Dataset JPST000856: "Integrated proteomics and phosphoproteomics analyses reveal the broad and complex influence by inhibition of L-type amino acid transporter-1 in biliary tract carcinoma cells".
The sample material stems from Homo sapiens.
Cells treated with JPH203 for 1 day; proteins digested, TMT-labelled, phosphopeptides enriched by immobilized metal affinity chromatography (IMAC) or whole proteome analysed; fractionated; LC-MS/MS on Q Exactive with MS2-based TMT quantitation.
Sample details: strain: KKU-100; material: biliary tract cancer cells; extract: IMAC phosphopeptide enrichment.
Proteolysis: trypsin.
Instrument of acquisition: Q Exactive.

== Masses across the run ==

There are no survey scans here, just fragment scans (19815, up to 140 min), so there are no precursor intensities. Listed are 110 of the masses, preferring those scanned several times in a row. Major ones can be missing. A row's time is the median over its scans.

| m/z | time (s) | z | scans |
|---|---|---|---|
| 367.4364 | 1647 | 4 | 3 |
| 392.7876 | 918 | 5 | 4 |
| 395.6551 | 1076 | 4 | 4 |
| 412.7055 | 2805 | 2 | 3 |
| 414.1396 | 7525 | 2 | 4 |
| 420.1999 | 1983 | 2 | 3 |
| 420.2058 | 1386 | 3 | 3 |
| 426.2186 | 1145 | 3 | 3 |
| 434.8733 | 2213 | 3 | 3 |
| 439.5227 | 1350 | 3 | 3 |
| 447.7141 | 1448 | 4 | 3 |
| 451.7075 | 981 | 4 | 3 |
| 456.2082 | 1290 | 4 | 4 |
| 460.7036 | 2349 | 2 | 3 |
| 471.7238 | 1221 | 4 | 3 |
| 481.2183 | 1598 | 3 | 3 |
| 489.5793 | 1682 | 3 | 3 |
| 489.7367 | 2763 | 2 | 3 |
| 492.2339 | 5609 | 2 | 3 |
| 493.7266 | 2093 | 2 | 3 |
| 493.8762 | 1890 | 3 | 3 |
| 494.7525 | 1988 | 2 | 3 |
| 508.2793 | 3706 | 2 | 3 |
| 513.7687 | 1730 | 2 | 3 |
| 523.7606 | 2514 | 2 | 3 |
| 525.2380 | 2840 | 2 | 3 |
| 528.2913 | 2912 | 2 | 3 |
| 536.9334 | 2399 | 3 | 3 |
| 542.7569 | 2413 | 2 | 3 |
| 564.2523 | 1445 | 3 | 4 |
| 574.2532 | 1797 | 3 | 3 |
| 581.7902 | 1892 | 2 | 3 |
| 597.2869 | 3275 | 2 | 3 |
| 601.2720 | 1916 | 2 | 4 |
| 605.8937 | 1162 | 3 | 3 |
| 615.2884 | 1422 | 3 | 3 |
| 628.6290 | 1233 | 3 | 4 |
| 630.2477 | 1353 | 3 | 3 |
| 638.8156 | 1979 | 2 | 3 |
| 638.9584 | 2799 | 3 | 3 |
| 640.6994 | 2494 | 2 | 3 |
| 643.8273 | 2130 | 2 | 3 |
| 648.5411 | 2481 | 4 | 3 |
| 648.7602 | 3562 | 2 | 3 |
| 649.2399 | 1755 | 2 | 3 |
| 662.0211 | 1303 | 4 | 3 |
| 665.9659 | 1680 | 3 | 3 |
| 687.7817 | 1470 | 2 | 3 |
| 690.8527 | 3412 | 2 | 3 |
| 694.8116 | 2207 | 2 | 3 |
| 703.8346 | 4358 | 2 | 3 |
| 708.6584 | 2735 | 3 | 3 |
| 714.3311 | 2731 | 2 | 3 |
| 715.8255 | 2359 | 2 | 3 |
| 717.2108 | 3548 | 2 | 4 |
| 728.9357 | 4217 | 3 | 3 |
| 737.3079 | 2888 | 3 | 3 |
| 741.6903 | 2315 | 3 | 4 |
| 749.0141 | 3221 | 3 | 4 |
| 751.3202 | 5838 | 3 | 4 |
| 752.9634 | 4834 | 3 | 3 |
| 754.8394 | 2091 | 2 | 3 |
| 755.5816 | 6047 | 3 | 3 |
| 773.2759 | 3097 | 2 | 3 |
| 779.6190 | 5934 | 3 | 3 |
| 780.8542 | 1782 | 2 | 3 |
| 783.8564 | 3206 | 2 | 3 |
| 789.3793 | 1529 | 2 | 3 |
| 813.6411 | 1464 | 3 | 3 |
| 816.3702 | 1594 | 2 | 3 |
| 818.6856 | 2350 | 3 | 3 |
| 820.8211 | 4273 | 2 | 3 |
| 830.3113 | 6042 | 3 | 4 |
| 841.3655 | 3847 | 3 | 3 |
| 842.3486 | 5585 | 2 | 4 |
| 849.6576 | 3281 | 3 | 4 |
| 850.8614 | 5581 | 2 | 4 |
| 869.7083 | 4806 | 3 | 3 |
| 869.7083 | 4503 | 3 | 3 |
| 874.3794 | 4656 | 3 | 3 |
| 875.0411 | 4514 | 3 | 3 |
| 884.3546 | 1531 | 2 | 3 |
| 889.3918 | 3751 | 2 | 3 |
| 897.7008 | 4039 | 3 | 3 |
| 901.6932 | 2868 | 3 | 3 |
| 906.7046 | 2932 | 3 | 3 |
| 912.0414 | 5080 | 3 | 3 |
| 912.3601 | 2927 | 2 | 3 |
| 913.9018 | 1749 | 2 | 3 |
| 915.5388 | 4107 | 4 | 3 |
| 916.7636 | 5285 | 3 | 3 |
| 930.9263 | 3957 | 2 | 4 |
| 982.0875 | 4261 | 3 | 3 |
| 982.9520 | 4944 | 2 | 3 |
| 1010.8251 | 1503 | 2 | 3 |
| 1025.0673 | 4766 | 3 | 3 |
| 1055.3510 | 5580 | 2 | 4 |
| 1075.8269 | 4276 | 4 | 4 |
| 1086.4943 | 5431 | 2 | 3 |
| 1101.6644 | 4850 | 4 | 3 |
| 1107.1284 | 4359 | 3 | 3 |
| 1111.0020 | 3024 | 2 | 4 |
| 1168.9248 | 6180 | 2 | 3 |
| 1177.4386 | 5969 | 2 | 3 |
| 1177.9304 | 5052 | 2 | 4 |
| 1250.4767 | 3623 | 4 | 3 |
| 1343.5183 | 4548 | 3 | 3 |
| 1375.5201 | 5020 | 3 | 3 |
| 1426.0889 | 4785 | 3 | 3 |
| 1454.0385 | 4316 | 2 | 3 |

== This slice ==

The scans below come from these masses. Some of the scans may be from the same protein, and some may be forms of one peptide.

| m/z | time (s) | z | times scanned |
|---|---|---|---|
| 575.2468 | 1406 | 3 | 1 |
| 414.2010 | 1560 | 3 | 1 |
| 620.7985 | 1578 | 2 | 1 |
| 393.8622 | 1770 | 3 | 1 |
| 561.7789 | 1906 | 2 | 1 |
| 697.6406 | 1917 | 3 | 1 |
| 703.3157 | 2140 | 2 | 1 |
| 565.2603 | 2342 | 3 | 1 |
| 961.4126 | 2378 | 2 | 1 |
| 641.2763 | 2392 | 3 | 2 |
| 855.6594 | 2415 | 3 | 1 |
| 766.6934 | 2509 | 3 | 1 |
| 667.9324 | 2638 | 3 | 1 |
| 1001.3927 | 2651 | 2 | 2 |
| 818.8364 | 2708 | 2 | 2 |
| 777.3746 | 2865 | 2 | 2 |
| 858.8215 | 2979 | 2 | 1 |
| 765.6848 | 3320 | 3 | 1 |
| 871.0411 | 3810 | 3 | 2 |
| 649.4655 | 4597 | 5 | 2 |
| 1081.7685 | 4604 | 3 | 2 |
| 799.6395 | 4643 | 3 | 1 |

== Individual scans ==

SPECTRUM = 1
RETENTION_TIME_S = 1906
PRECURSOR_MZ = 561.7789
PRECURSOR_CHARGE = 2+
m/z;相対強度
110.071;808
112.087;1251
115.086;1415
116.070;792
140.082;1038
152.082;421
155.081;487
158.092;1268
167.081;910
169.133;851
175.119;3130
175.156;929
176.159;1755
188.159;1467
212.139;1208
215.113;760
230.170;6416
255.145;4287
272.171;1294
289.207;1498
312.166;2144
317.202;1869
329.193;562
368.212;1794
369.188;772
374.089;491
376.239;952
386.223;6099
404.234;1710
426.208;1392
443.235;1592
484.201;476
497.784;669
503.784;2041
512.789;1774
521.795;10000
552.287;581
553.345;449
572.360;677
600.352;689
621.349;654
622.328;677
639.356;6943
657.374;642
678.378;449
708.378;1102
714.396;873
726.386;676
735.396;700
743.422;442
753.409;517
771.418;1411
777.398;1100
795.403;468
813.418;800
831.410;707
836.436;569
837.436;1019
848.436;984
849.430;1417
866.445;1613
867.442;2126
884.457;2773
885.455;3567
What each peak is: 639.356: y7, 230.170: whole tag, 386.223: b2-H3PO4, 255.145: y2-NH3, 175.119: y1, 312.166: y3-NH3, 317.202: b1, 512.789: prec-H3PO4²⁺, 443.235: y5, 289.207: a1, 426.208: y5-NH3, 272.171: y2, 158.092: y1-NH3, 112.087: imm R-NH3, 708.378: y8-H3PO4, 369.188: y4-NH3, 622.328: y7-NH3, 329.193: y3, 753.409: b7-H3PO4, 484.201: b2
ID: (tmt)-SS(ph)PVGGGPR, firm, 98%
From: Cdc42 effector protein 1 (CDC42EP1, Q00587)

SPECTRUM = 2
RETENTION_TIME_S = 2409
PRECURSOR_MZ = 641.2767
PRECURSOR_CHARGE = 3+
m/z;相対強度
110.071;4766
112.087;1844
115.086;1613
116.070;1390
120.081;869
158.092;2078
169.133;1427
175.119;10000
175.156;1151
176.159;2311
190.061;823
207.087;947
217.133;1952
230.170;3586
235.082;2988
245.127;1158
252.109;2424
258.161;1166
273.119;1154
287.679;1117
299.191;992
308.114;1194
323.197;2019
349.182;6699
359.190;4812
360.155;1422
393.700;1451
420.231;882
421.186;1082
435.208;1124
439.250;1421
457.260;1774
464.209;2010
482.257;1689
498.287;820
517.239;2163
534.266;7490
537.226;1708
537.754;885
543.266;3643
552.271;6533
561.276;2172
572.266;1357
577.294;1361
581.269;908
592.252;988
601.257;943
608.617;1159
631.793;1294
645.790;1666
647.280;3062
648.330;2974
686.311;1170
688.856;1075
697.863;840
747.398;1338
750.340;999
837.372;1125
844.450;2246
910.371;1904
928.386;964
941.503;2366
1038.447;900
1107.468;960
What each peak is: 175.119: y1, 534.266: y4, 359.190: b4²⁺, 230.170: whole tag, 517.239: y4-NH3, 158.092: y1-NH3, 112.087: imm R-NH3, 645.790: b11-H3PO4²⁺, 393.700: b5-H3PO4²⁺, 360.155: int. PFD, 258.161: b2²⁺, 608.617: prec-H3PO4³⁺, 273.119: y2-NH3, 837.372: y7, 750.340: y6, 1107.468: y11-H3PO4, 581.269: b10-H3PO4²⁺, 1038.447: y10, 537.754: b9-H3PO4²⁺, 120.081: imm F, 498.287: b2-NH3
ID: (tmt)-ERSDS(ph)GGSSSEPFDR, firm, 98%
From: Protein PRRC2A (PRRC2A, P48634)

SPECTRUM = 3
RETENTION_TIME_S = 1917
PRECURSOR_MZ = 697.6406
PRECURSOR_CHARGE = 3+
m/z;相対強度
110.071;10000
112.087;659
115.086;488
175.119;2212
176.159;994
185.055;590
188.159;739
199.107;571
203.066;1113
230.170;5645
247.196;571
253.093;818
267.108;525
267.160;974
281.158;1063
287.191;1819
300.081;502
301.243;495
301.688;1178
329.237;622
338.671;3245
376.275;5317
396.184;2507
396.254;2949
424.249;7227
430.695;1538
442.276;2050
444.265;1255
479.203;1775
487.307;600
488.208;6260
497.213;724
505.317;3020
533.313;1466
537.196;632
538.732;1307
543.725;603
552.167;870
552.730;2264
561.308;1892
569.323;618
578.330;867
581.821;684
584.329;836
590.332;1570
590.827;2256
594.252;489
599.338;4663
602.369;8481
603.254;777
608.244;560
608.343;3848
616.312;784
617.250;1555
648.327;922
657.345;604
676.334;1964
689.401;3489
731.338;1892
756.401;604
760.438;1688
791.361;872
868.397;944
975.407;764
What each peak is: 110.071: imm H, 602.369: y3, 424.249: b2, 488.208: b7-H3PO4²⁺, 230.170: whole tag, 376.275: y1, 689.401: y4, 338.671: b4²⁺, 505.317: y2, 396.254: a2, 396.184: b5²⁺, 552.730: b8-H3PO4²⁺, 676.334: b4, 561.308: b3, 287.191: b1, 760.438: y5, 617.250: b9-H3PO4²⁺, 430.695: b6-H3PO4²⁺, 533.313: a3, 301.688: y3²⁺, 281.158: b3²⁺, 791.361: b5, 253.093: int. HD, 975.407: b7-H3PO4, 537.196: b7²⁺, 487.307: y2-H2O
ID: (tmt)-GHHDDS(ph)DEEASPEK(tmt), firm, 99%
From: Centrosome-associated protein 350 (CEP350, Q5VT06)

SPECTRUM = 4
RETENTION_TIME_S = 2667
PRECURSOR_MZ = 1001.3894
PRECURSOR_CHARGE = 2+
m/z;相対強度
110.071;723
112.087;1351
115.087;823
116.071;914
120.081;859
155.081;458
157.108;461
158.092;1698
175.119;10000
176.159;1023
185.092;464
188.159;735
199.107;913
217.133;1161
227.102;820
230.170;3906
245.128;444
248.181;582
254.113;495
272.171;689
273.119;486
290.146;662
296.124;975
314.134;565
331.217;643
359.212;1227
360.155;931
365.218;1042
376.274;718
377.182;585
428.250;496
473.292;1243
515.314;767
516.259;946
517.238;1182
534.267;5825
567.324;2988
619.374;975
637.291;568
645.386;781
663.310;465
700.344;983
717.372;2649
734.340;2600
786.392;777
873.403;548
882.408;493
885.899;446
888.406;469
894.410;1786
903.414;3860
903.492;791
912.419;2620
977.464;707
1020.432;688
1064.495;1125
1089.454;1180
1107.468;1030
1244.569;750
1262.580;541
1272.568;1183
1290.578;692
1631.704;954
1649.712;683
What each peak is: 175.119: y1, 534.267: y4, 230.170: whole tag, 717.372: b4, 158.092: y1-NH3, 112.087: imm R-NH3, 359.212: b1, 517.238: y4-NH3, 700.344: b4-NH3, 516.259: y4-H2O, 360.155: int. PFD, 120.081: imm F, 786.392: b5-H3PO4, 515.314: b2, 1020.432: y10-H3PO4, 290.146: y2, 331.217: a1, 273.119: y2-NH3, 663.310: y5, 157.108: y1-H2O
ID: (tmt)-ERSDS(ph)GGSSS(ph)EPFDR, tentative, 50%; or (tmt)-ERSDS(ph)GGS(ph)SSEPFDR, speculative, 20%; or (tmt)-ERSDS(ph)GGSS(ph)SEPFDR, speculative, 20%
The peaks do not settle the modification site.
From: Protein PRRC2A (PRRC2A, P48634)

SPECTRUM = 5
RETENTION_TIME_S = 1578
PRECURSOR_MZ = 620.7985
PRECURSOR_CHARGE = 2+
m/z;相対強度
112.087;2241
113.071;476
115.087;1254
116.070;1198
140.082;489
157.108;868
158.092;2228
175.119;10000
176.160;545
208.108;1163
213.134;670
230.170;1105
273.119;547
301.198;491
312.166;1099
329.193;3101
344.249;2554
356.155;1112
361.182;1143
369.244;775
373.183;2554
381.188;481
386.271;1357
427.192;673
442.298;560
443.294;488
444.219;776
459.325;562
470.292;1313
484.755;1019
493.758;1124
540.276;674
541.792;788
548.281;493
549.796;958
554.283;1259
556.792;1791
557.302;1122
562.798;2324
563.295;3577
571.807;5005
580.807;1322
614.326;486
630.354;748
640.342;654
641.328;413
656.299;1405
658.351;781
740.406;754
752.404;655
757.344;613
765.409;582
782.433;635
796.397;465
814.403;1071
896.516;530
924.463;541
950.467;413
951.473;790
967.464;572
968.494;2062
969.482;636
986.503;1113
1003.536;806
What each peak is: 175.119: y1, 571.807: prec-H3PO4²⁺, 112.087: imm R-NH3, 158.092: y1-NH3, 968.494: b7-H3PO4, 656.299: y6-H3PO4, 386.271: b1, 470.292: b2-NH3, 361.182: y3, 230.170: whole tag, 484.755: b7-H3PO4²⁺, 157.108: y1-H2O, 782.433: b5-H3PO4, 757.344: y7-H3PO4, 459.325: a2, 273.119: y2-NH3
ID: (tmt)-RTPS(ph)EADR, fair, 80%; or (tmt)-RT(ph)PSEADR, speculative, 15%
The peaks do not settle the modification site.
From: Protein numb homolog (NUMB, P49757)

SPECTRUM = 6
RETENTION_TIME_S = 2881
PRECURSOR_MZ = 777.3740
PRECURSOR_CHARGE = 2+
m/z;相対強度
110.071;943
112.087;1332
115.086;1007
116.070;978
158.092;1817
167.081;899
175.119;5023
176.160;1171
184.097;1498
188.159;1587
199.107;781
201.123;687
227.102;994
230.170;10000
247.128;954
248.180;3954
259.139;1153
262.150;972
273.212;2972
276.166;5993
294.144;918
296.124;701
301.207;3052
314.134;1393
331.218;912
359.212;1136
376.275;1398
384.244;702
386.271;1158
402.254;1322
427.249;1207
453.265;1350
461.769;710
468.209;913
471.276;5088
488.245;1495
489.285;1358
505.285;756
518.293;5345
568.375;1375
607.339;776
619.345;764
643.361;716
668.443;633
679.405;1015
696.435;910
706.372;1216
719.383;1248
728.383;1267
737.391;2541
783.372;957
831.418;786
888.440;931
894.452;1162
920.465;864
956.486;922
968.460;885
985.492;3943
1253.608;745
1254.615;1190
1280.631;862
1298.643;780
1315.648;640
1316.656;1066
What each peak is: 230.170: whole tag, 276.166: y2, 518.293: y4, 471.276: b3-H3PO4, 175.119: y1, 985.492: y9, 301.207: b1, 273.212: a1, 158.092: y1-NH3, 314.134: int. PTD, 112.087: imm R-NH3, 402.254: b2, 728.383: prec-H3PO4²⁺, 259.139: y2-NH3, 888.440: y8, 468.209: int. PGPTD, 968.460: y9-NH3, 831.418: y7, 384.244: b2-H2O, 296.124: int. PTD-H2O
ID: (tmt)-ATS(ph)PGPTDLETR, firm, 98%
From: Centrosome-associated protein 350 (CEP350, Q5VT06)

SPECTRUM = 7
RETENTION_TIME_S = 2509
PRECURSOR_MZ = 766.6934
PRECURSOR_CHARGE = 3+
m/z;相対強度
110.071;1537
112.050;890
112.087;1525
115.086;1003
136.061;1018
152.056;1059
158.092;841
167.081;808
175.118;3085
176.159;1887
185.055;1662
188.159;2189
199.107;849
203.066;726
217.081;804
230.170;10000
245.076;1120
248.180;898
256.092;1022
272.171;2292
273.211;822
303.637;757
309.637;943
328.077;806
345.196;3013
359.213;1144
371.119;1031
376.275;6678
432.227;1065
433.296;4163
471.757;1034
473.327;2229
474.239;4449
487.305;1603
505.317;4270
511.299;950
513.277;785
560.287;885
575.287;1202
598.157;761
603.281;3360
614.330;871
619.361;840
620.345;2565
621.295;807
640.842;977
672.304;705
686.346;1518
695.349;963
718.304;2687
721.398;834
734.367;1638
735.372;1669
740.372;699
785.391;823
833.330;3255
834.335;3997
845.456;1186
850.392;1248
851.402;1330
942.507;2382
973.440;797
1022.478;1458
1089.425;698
What each peak is: 230.170: whole tag, 376.275: y1, 433.296: y2, 345.196: b1, 718.304: b11-H2O²⁺, 942.507: y7, 112.087: imm R-NH3, 845.456: y6, 432.227: b2, 471.757: y7²⁺, 560.287: b3, 614.330: y9²⁺, 619.361: y4, 973.440: b8-H3PO4
ID: (tmt)-DSQS(ph)ASGEERPPEADGK(tmt), fair, 75%; or (tmt)-DSQSAS(ph)GEERPPEADGK(tmt), speculative, 20%
The peaks do not settle the modification site.
From: Protein PRRC2A (PRRC2A, P48634)

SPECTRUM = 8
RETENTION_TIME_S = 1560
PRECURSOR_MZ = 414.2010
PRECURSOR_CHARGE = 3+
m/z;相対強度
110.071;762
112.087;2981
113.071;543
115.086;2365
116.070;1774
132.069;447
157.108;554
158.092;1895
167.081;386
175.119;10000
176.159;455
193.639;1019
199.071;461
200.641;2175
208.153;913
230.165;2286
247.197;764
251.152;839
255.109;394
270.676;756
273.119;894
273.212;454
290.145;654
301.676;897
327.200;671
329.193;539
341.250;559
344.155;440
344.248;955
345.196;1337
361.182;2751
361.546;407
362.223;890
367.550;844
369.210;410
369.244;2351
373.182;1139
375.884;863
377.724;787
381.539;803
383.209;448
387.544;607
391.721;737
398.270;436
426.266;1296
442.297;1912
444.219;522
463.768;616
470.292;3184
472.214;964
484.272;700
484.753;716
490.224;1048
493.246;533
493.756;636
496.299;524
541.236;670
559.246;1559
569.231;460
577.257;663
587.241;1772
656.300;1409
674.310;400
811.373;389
What each peak is: 175.119: y1, 112.087: imm R-NH3, 361.182: y3, 158.092: y1-NH3, 559.246: y5-H2O, 656.300: y6-H2O, 490.224: y4, 193.639: b1²⁺, 472.214: y4-H2O, 273.119: y2-NH3, 381.539: prec-H3PO4³⁺, 391.721: b5-H3PO4²⁺, 484.753: b7-H3PO4²⁺, 327.200: b4-H3PO4²⁺, 577.257: y5, 290.145: y2, 157.108: y1-H2O, 344.155: y3-NH3, 674.310: y6
ID: (tmt)-RT(ph)PSEADR, tentative, 55%; or (tmt)-RTPS(ph)EADR, tentative, 45%
The peaks do not settle the modification site.
From: Protein numb homolog (NUMB, P49757)

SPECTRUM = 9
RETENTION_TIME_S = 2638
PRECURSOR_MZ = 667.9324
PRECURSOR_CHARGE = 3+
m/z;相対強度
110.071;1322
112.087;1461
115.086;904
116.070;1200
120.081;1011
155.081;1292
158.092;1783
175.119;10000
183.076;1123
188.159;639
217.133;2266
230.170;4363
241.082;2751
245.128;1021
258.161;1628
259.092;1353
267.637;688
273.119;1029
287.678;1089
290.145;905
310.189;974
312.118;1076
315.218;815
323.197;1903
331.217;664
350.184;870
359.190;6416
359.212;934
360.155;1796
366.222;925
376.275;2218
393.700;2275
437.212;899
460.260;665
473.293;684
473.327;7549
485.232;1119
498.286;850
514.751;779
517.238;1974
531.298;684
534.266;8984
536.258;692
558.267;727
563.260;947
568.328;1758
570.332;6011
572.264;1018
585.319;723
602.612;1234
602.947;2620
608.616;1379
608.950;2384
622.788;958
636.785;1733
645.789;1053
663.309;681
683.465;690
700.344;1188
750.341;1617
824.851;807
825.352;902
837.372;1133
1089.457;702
Against scan 2, this peptide measures about 79.97 Da heavier. Recurring here: scan 2's b2²⁺, b4²⁺, y1, y4, y6 and y7.
What each peak is: 175.119: y1, 534.266: y4, 359.190: b4²⁺, 230.170: whole tag, 393.700: b5-H3PO4²⁺, 217.133: int. PF-CO, 517.238: y4-NH3, 360.155: int. PFD, 158.092: y1-NH3, 258.161: b2²⁺, 750.341: y6, 112.087: imm R-NH3, 700.344: b4-NH3, 837.372: y7, 273.119: y2-NH3, 245.128: int. PF, 120.081: imm F, 359.212: b1, 290.145: y2, 437.212: y3, 350.184: b4-H2O²⁺, 498.286: b2-NH3, 585.319: b3-NH3, 267.637: y4²⁺, 663.309: y5, 331.217: a1
ID: (tmt)-ERSDS(ph)GGS(ph)SSEPFDR, good, 85%; or (tmt)-ERSDS(ph)GGSS(ph)SEPFDR, speculative, 5%
The peaks do not settle the modification site.
From: Protein PRRC2A (PRRC2A, P48634)

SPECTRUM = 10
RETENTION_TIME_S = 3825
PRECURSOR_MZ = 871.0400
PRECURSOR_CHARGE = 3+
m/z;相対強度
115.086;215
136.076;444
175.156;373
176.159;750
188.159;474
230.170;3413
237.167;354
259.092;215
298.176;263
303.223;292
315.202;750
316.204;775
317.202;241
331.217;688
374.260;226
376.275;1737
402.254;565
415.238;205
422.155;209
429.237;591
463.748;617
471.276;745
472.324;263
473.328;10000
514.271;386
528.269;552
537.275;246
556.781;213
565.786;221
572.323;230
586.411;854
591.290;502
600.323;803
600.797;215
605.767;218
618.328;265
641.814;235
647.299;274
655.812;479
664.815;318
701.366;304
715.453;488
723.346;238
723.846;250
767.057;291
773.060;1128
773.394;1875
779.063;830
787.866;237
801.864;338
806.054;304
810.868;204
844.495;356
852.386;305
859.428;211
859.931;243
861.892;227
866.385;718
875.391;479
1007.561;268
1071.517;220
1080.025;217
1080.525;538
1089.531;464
What each peak is: 473.328: y2, 230.170: whole tag, 376.275: y1, 586.411: y3, 600.323: b4-H2O, 471.276: b3-H2O, 331.217: b1, 429.237: b6-H3PO4²⁺, 402.254: b2, 715.453: y4, 136.076: imm Y, 844.495: y5, 237.167: y2²⁺, 701.366: b5-H3PO4, 303.223: a1, 1007.561: y6, 618.328: b4, 374.260: a2, 605.767: b9-H3PO4²⁺, 259.092: int. EE, 422.155: int. EYE
ID: (tmt)-TASET(ph)RS(ph)EGS(ph)EYEEIPK(tmt), speculative, 35%; or (tmt)-TAS(ph)ETRS(ph)EGS(ph)EYEEIPK(tmt), speculative, 25%; or (tmt)-TASET(ph)RSEGS(ph)EY(ph)EEIPK(tmt), speculative, 20%; or (tmt)-TAS(ph)ETRSEGS(ph)EY(ph)EEIPK(tmt), speculative, 15%
The peaks do not settle the modification site.
From: Protein PRRC2A (PRRC2A, P48634)

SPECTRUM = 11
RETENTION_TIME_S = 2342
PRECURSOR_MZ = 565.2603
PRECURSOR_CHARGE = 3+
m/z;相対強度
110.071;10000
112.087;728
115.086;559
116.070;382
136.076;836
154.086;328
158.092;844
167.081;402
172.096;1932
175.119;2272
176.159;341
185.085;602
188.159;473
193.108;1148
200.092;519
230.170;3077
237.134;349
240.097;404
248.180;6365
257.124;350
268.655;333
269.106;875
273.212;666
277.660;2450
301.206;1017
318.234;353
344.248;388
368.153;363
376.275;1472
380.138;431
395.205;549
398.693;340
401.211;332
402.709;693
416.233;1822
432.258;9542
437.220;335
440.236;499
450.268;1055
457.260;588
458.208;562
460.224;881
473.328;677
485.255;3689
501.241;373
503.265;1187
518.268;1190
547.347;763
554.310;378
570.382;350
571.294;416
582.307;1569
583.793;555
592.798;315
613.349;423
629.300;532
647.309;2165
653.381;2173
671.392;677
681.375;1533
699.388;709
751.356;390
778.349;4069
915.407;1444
What each peak is: 110.071: imm H, 778.349: y6, 485.255: b3-H3PO4, 230.170: whole tag, 175.119: y1, 647.309: y5, 416.233: b2, 582.307: b4-H3PO4, 681.375: b5-H3PO4, 915.407: y7, 518.268: y4, 301.206: b1, 269.106: int. HM, 158.092: y1-NH3, 112.087: imm R-NH3, 273.212: a1, 458.208: y7²⁺, 629.300: y5-H2O, 501.241: y4-NH3, 257.124: int. QQ, 237.134: int. VH
ID: (tmt)-ADS(ph)PVHMEQQSR, good, 90%
From: Mediator of RNA polymerase II transcription subunit 26 (MED26, O95402)

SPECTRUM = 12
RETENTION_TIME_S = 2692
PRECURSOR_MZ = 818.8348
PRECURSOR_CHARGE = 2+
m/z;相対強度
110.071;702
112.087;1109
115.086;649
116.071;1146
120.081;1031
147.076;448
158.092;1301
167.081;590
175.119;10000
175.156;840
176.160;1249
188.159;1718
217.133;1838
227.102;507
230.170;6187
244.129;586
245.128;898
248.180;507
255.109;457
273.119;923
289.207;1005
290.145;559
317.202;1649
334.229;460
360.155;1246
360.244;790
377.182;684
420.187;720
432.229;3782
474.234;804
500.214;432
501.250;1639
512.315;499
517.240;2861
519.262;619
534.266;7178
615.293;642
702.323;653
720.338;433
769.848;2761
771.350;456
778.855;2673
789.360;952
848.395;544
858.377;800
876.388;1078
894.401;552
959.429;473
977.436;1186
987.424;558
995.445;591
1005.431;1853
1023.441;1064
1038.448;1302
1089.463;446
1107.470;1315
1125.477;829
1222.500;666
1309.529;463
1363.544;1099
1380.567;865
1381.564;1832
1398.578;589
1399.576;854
Compared with scan 2, the neutral mass is about 285.15 Da lighter. Recurring here: scan 2's y1, y4 and y10.
What each peak is: 175.119: y1, 534.266: y4, 230.170: whole tag, 432.229: b2, 517.240: y4-NH3, 769.848: prec-H3PO4²⁺, 1005.431: b9-H3PO4, 217.133: int. PF-CO, 317.202: b1, 501.250: b3-H3PO4, 1107.470: y11-H3PO4, 1038.448: y10, 158.092: y1-NH3, 360.155: int. PFD, 112.087: imm R-NH3, 876.388: b8-H3PO4, 120.081: imm F, 289.207: a1, 789.360: b7-H3PO4, 273.119: y2-NH3, 245.128: int. PF, 420.187: y3-NH3, 1222.500: y12-H3PO4, 702.323: b6-H3PO4, 615.293: b5-H3PO4, 290.145: y2, 227.102: int. EP
ID: (tmt)-SDS(ph)GGSSSEPFDR, fair, 75%; or (tmt)-SDSGGSS(ph)SEPFDR, speculative, 10%; or (tmt)-SDSGGSSS(ph)EPFDR, speculative, 5%
The peaks do not settle the modification site.
From: Protein PRRC2A (PRRC2A, P48634)

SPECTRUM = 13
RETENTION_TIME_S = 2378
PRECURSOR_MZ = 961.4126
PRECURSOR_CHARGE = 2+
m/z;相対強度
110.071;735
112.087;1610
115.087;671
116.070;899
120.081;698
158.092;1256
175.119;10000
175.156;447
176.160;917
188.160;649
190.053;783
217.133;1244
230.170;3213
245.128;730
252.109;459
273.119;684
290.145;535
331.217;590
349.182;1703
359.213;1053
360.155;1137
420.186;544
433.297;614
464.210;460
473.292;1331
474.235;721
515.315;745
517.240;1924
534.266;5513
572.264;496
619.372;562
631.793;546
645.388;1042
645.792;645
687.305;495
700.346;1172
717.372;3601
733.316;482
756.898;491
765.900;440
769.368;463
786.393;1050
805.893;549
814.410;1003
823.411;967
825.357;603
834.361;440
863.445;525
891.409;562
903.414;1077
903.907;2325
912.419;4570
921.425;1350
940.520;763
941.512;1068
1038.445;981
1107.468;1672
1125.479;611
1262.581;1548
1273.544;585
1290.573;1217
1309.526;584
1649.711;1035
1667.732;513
Same neutral mass as scan 2, in a different charge state. Shared peaks include that scan's y1, y4 and y10.
What each peak is: 175.119: y1, 534.266: y4, 912.419: prec-H3PO4²⁺, 717.372: b4, 230.170: whole tag, 517.240: y4-NH3, 1107.468: y11-H3PO4, 112.087: imm R-NH3, 158.092: y1-NH3, 217.133: int. PF-CO, 1290.573: b11-H3PO4, 700.346: b4-NH3, 360.155: int. PFD, 359.213: b1, 786.393: b5-H3PO4, 1649.711: b14-H3PO4, 1038.445: y10, 515.315: b2, 245.128: int. PF, 120.081: imm F, 273.119: y2-NH3, 645.792: b11-H3PO4²⁺, 825.357: b14-H3PO4²⁺, 331.217: a1, 1309.526: y13-H3PO4, 420.186: y3-NH3, 290.145: y2, 733.316: y6-NH3
ID: (tmt)-ERSDS(ph)GGSSSEPFDR, good, 90%
From: Protein PRRC2A (PRRC2A, P48634)

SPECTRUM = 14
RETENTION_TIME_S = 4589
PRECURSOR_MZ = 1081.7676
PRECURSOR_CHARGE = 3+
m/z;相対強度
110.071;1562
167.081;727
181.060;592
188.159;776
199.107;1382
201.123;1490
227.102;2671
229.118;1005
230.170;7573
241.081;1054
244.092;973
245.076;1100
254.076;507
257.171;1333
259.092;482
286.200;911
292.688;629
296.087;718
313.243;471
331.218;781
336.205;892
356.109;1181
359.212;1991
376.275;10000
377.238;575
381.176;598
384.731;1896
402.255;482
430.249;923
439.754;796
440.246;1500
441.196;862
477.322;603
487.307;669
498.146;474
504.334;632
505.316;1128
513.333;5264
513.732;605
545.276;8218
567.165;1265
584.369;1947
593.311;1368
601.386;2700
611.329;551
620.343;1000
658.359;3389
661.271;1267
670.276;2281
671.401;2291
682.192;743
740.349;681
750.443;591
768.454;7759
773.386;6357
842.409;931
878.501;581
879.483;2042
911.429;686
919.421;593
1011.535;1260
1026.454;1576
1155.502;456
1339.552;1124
What each peak is: 376.275: y1, 545.276: b3, 768.454: y5, 230.170: whole tag, 773.386: b5, 513.333: y2, 658.359: b4, 671.401: y4, 879.483: y6-NH3, 359.212: b1, 584.369: y3, 384.731: y5²⁺, 110.071: imm H, 440.246: y6-NH3²⁺, 201.123: int. DI-CO, 257.171: y2²⁺, 1011.535: y7, 245.076: int. DE, 241.081: int. EE-H2O, 229.118: int. DI, 244.092: int. DQ, 842.409: b6-H3PO4, 430.249: b2, 336.205: y4²⁺, 439.754: y6-H2O²⁺, 331.218: a1, 292.688: y3²⁺, 750.443: y5-H2O, 878.501: y6-H2O, 611.329: y9-H2O²⁺, 259.092: int. EE, 402.255: a2
ID: (tmt)-EADIDS(ph)S(ph)DES(ph)DIEEDIDQPSAHK(tmt), good, 85%; or another sequence or form, speculative, 15%
From: Cleavage and polyadenylation specificity factor subunit 2 (CPSF2, Q9P2I0)

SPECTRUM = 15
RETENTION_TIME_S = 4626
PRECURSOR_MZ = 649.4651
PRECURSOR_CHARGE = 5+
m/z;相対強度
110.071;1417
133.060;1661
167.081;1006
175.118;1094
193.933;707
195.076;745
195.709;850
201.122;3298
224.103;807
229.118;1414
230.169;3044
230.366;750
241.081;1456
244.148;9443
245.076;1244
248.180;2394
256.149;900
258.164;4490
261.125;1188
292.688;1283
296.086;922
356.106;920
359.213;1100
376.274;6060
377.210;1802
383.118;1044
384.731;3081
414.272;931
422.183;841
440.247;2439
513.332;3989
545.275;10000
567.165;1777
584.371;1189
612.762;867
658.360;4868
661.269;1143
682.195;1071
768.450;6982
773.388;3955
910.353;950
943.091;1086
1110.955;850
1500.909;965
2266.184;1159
Same neutral mass as scan 14, in a different charge state. The peaks in common include scan 14's b4, b5, y1, y2, y3, y3²⁺, y5 and y5²⁺.
What each peak is: 545.275: b3, 768.450: y5, 376.274: y1, 658.360: b4, 513.332: y2, 773.388: b5, 201.122: int. DI-CO, 384.731: y5²⁺, 230.169: whole tag, 440.247: y6-NH3²⁺, 110.071: imm H, 229.118: int. DI, 292.688: y3²⁺, 245.076: int. DE, 584.371: y3, 359.213: b1
ID: (tmt)-EADIDS(ph)S(ph)DES(ph)DIEEDIDQPSAHK(tmt), fair, 65%; or another sequence or form, speculative, 35%
From: Cleavage and polyadenylation specificity factor subunit 2 (CPSF2, Q9P2I0), if the peptide is right

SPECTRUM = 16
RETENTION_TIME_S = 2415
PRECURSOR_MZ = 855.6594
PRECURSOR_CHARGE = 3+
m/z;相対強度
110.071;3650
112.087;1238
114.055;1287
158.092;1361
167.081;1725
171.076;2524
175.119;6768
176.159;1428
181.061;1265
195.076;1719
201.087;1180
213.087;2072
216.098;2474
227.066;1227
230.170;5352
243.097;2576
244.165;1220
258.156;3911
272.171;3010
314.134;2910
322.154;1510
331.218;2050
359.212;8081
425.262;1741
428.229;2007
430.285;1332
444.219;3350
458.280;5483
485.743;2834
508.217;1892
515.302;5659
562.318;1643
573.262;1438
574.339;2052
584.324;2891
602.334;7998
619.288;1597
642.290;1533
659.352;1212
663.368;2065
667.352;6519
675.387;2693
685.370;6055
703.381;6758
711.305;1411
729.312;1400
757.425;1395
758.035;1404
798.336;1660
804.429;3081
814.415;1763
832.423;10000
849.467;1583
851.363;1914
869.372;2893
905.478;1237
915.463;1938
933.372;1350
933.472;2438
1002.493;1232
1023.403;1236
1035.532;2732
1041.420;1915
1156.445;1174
What each peak is: 832.423: b6, 359.212: b1, 602.334: b4, 175.119: y1, 703.381: b5, 685.370: b5-H2O, 515.302: b3, 458.280: b2, 230.170: whole tag, 258.156: y2-CH4SO, 444.219: y4-CH4SO, 804.429: a6, 584.324: b4-H2O, 675.387: a5, 216.098: int. SQ, 933.472: b7, 574.339: a4, 331.218: a1, 915.463: b7-H2O, 508.217: y4, 814.415: b6-H2O, 322.154: y2, 573.262: y5-CH4SO, 158.092: y1-NH3, 430.285: a2, 112.087: imm R-NH3, 905.478: a7, 1002.493: b8-H2O
ID: (tmt)-EVGSTETSQDGDAS(ph)S(ph)SEGEM(ox)R via the M+1 peak, speculative, 30%; or (tmt)-EVGSTETSQDGDAS(ph)SS(ph)EGEM(ox)R via the M+1 peak, speculative, 30%; or (tmt)-EVGSTETSQDGDASS(ph)S(ph)EGEM(ox)R via the M+1 peak, speculative, 25%
The peaks do not settle the modification site.
From: PHD finger protein 23 (PHF23, Q9BUL5)

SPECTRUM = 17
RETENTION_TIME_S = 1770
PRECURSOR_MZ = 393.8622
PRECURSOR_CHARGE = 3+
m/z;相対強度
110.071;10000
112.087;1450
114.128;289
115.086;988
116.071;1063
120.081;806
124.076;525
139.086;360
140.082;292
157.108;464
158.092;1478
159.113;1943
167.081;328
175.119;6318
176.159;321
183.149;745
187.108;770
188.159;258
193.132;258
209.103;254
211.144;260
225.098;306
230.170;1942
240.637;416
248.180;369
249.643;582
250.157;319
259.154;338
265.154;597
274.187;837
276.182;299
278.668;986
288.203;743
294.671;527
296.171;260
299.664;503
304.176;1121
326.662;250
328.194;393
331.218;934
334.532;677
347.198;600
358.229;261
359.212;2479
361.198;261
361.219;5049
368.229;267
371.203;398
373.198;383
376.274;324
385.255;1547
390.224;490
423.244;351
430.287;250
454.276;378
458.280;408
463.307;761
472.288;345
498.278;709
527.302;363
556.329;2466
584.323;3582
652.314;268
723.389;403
What each peak is: 110.071: imm H, 175.119: y1, 361.219: y3, 584.323: b4-H3PO4, 359.212: b1, 159.113: int. SV-CO, 230.170: whole tag, 158.092: y1-NH3, 112.087: imm R-NH3, 331.218: a1, 274.187: y2, 187.108: int. SV, 498.278: y4, 249.643: y4²⁺, 157.108: y1-H2O, 240.637: y4-H2O²⁺, 458.280: b2, 723.389: y7-H3PO4, 527.302: b3-H3PO4, 225.098: int. HS, 430.287: a2
ID: (tmt)-EVS(ph)GHSVR, firm, 99%
From: SAFB-like transcription modulator (SLTM, Q9NWH9)

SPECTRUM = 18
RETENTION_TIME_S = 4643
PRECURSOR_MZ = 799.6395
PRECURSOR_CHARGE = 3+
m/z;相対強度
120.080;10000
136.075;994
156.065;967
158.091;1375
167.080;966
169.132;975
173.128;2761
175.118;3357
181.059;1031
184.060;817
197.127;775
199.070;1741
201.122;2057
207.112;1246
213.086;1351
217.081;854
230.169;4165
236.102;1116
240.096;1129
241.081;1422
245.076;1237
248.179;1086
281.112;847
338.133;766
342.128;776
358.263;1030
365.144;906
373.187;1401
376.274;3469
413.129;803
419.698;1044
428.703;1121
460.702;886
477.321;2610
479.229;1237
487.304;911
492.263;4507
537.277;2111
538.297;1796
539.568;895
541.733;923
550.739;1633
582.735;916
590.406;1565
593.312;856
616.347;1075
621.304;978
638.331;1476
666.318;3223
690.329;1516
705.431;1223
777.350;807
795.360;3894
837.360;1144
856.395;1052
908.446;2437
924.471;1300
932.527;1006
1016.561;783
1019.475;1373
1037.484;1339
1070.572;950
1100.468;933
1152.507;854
What each peak is: 120.080: imm F, 492.263: b2, 230.169: whole tag, 795.360: y6, 175.118: y1, 666.318: y5, 908.446: y7, 537.277: y4, 690.329: b4-H3PO4, 158.091: y1-NH3, 1019.475: y8-H2O, 1037.484: y8, 837.360: b5-H3PO4, 621.304: b3, 593.312: a3, 1152.507: y9, 777.350: y6-H2O
ID: (tmt)-FDES(ph)M(ox)T(ph)EDEIEEQSFR, firm, 99%
From: Centrosome-associated protein 350 (CEP350, Q5VT06)

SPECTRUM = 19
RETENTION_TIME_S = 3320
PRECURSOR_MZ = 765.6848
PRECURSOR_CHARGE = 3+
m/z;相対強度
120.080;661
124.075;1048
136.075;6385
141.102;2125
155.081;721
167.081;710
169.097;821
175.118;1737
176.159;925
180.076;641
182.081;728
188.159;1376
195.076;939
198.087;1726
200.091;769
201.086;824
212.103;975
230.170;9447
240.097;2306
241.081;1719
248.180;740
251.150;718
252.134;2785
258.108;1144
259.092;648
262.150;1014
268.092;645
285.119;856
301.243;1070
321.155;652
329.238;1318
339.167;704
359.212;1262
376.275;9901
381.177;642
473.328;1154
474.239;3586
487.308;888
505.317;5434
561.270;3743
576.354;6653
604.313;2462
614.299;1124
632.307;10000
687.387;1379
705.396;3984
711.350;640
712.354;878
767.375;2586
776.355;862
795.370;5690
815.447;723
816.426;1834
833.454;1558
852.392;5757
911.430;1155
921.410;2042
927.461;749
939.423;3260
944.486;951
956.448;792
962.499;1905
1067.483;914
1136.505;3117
What each peak is: 632.307: b4, 376.275: y1, 230.170: whole tag, 576.354: y3, 136.075: imm Y, 852.392: b6, 795.370: b5, 505.317: y2, 705.396: y4, 561.270: b3, 474.239: b2, 939.423: b7, 1136.505: b9-H3PO4, 767.375: a5, 604.313: a4, 240.097: int. EQ-H2O, 921.410: b7-H2O, 962.499: y6, 816.426: y5-NH3, 833.454: y5, 687.387: y4-H2O, 359.212: b1, 911.430: a7, 258.108: int. EQ, 614.299: b4-H2O, 944.486: y6-H2O, 1067.483: b8, 487.308: y2-H2O, 201.086: int. EA, 815.447: y5-H2O
ID: (tmt)-EDSAYGSQS(ph)VEQEAEK(tmt), firm, 99%
From: Nuclear factor NF-kappa-B p100 subunit (NFKB2, Q00653)

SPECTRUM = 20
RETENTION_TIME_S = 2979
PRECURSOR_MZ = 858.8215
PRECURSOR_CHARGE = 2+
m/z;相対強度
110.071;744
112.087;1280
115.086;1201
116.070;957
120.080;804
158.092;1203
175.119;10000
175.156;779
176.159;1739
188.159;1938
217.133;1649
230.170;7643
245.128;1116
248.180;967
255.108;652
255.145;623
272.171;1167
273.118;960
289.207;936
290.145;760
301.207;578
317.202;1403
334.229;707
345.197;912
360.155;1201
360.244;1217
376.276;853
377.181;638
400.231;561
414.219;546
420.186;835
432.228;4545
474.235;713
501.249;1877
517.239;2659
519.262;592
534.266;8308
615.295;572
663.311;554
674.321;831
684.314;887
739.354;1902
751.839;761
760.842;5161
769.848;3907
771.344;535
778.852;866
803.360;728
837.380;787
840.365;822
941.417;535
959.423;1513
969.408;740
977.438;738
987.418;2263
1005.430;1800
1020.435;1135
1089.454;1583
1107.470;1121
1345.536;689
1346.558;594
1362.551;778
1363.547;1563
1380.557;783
Against scan 2, this peptide measures about 205.18 Da lighter. Shared peaks include that scan's y1, y4 and y7.
What each peak is: 175.119: y1, 534.266: y4, 230.170: whole tag, 432.228: b2, 517.239: y4-NH3, 501.249: b3-H3PO4, 317.202: b1, 112.087: imm R-NH3, 158.092: y1-NH3, 360.155: int. PFD, 1020.435: y10-H3PO4, 273.118: y2-NH3, 289.207: a1, 420.186: y3-NH3, 120.080: imm F, 837.380: y7, 290.145: y2, 615.295: b5-H3PO4, 663.311: y5, 414.219: b2-H2O
ID: (tmt)-SDS(ph)GGS(ph)SSEPFDR, fair, 75%; or (tmt)-SDS(ph)GGSS(ph)SEPFDR, speculative, 10%; or (tmt)-SDS(ph)GGSSS(ph)EPFDR, speculative, 10%
The peaks do not settle the modification site.
From: Protein PRRC2A (PRRC2A, P48634)

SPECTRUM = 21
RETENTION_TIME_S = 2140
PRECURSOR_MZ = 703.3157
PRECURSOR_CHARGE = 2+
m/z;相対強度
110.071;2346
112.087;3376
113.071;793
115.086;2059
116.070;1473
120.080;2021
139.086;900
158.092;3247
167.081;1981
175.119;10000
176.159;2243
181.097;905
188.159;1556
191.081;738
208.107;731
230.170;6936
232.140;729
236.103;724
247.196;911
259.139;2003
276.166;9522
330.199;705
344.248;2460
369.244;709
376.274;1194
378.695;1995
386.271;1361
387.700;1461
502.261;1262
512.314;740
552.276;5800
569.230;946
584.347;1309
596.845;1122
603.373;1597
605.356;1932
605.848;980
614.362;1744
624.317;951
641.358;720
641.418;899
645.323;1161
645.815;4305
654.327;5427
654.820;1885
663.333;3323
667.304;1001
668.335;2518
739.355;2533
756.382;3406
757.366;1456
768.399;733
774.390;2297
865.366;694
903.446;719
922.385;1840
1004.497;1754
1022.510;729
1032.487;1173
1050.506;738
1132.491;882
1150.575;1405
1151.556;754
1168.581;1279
What each peak is: 175.119: y1, 276.166: y2, 230.170: whole tag, 552.276: y4, 654.327: prec-H3PO4²⁺, 756.382: b5-H3PO4, 112.087: imm R-NH3, 158.092: y1-NH3, 120.080: imm F, 259.139: y2-NH3, 378.695: b5-H3PO4²⁺, 922.385: y8-H3PO4, 386.271: b1, 1032.487: b7-H3PO4, 667.304: y5, 512.314: b3-H3PO4, 641.358: b4-H3PO4, 903.446: b6-H3PO4, 865.366: y7-H3PO4
ID: (tmt)-RGS(ph)EDFETR, good, 90%
From: BCLAF1 and THRAP3 family member 3 (BCLAF3, A2AJT9)

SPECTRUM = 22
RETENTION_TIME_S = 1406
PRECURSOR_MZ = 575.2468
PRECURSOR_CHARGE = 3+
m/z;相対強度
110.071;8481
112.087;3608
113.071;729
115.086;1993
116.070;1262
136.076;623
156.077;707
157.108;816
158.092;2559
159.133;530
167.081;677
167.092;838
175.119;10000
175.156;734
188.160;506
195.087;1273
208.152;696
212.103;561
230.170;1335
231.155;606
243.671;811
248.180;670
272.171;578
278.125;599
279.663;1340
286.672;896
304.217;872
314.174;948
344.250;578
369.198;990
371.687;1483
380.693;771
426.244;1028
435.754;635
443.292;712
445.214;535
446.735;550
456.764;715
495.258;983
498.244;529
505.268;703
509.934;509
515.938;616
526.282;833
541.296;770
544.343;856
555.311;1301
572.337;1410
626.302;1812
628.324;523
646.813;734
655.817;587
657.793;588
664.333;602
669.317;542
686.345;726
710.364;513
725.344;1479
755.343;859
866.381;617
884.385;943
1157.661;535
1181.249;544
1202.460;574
What each peak is: 175.119: y1, 110.071: imm H, 112.087: imm R-NH3, 158.092: y1-NH3, 626.302: y6, 371.687: b5-H3PO4²⁺, 279.663: b3²⁺, 230.170: whole tag, 195.087: int. GH, 369.198: y3, 314.174: b4-H3PO4²⁺, 884.385: y8, 755.343: y7, 167.092: int. GH-CO, 157.108: y1-H2O, 541.296: b3-NH3, 443.292: b2, 866.381: y8-H2O, 657.793: b11-H3PO4²⁺, 498.244: y4
ID: (tmt)-GRDS(ph)DEEGAEGHR, firm, 99%
From: Protein PRRC2A (PRRC2A, P48634)

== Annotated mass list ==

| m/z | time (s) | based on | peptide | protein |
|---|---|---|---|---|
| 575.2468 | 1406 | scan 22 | (tmt)-GRDS(ph)DEEGAEGHR | PRRC2A |
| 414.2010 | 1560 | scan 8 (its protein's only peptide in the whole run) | (tmt)-RT(ph)PSEADR (site uncertain) | NUMB (rests on one peptide) |
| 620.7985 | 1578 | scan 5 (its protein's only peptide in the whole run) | (tmt)-RTPS(ph)EADR (site uncertain) | NUMB (rests on one peptide) |
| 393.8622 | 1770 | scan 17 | (tmt)-EVS(ph)GHSVR | SLTM |
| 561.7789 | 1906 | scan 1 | (tmt)-SS(ph)PVGGGPR | CDC42EP1 |
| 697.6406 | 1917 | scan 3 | (tmt)-GHHDDS(ph)DEEASPEK(tmt) | CEP350 |
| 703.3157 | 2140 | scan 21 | (tmt)-RGS(ph)EDFETR | BCLAF3 |
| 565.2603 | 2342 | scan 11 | (tmt)-ADS(ph)PVHMEQQSR | MED26 |
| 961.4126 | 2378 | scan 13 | (tmt)-ERSDS(ph)GGSSSEPFDR | PRRC2A |
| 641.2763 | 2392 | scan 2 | (tmt)-ERSDS(ph)GGSSSEPFDR | PRRC2A |
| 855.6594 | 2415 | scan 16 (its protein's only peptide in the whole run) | (tmt)-EVGSTETSQDGDAS(ph)S(ph)SEGEM(ox)R via the M+1 peak (site uncertain) | PHF23 (rests on one peptide) |
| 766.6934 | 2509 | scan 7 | (tmt)-DSQS(ph)ASGEERPPEADGK(tmt) (site uncertain) | PRRC2A |
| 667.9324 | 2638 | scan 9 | (tmt)-ERSDS(ph)GGS(ph)SSEPFDR (site uncertain) | PRRC2A |
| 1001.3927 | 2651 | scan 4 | (tmt)-ERSDS(ph)GGSSS(ph)EPFDR (site uncertain) | PRRC2A |
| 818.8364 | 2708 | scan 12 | (tmt)-SDS(ph)GGSSSEPFDR (site uncertain) | PRRC2A |
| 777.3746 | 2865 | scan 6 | (tmt)-ATS(ph)PGPTDLETR | CEP350 |
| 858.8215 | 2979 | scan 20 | (tmt)-SDS(ph)GGS(ph)SSEPFDR (site uncertain) | PRRC2A |
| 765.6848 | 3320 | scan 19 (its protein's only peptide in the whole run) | (tmt)-EDSAYGSQS(ph)VEQEAEK(tmt) | NFKB2 (rests on one peptide) |
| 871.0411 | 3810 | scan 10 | (tmt)-TASET(ph)RS(ph)EGS(ph)EYEEIPK(tmt) (site uncertain) | PRRC2A |
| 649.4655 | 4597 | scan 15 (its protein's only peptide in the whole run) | (tmt)-EADIDS(ph)S(ph)DES(ph)DIEEDIDQPSAHK(tmt) (uncertain) | CPSF2, if the peptide is right (rests on one peptide) |
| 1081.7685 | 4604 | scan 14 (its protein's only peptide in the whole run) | (tmt)-EADIDS(ph)S(ph)DES(ph)DIEEDIDQPSAHK(tmt) | CPSF2 (rests on one peptide) |
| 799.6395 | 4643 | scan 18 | (tmt)-FDES(ph)M(ox)T(ph)EDEIEEQSFR | CEP350 |

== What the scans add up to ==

- Scans 2, 4, 7, 9, 10, 12, 13, 20 and 22: 5 peptides of Protein PRRC2A (PRRC2A, P48634). These scans cover residues 347-376, 757-771 and 1083-1099 of its 2157 residues.
- Scans 3, 6 and 18: 3 peptides of Centrosome-associated protein 350 (CEP350, Q5VT06). These scans cover residues 1610-1625, 1643-1656 and 1816-1827 of its 3117 residues.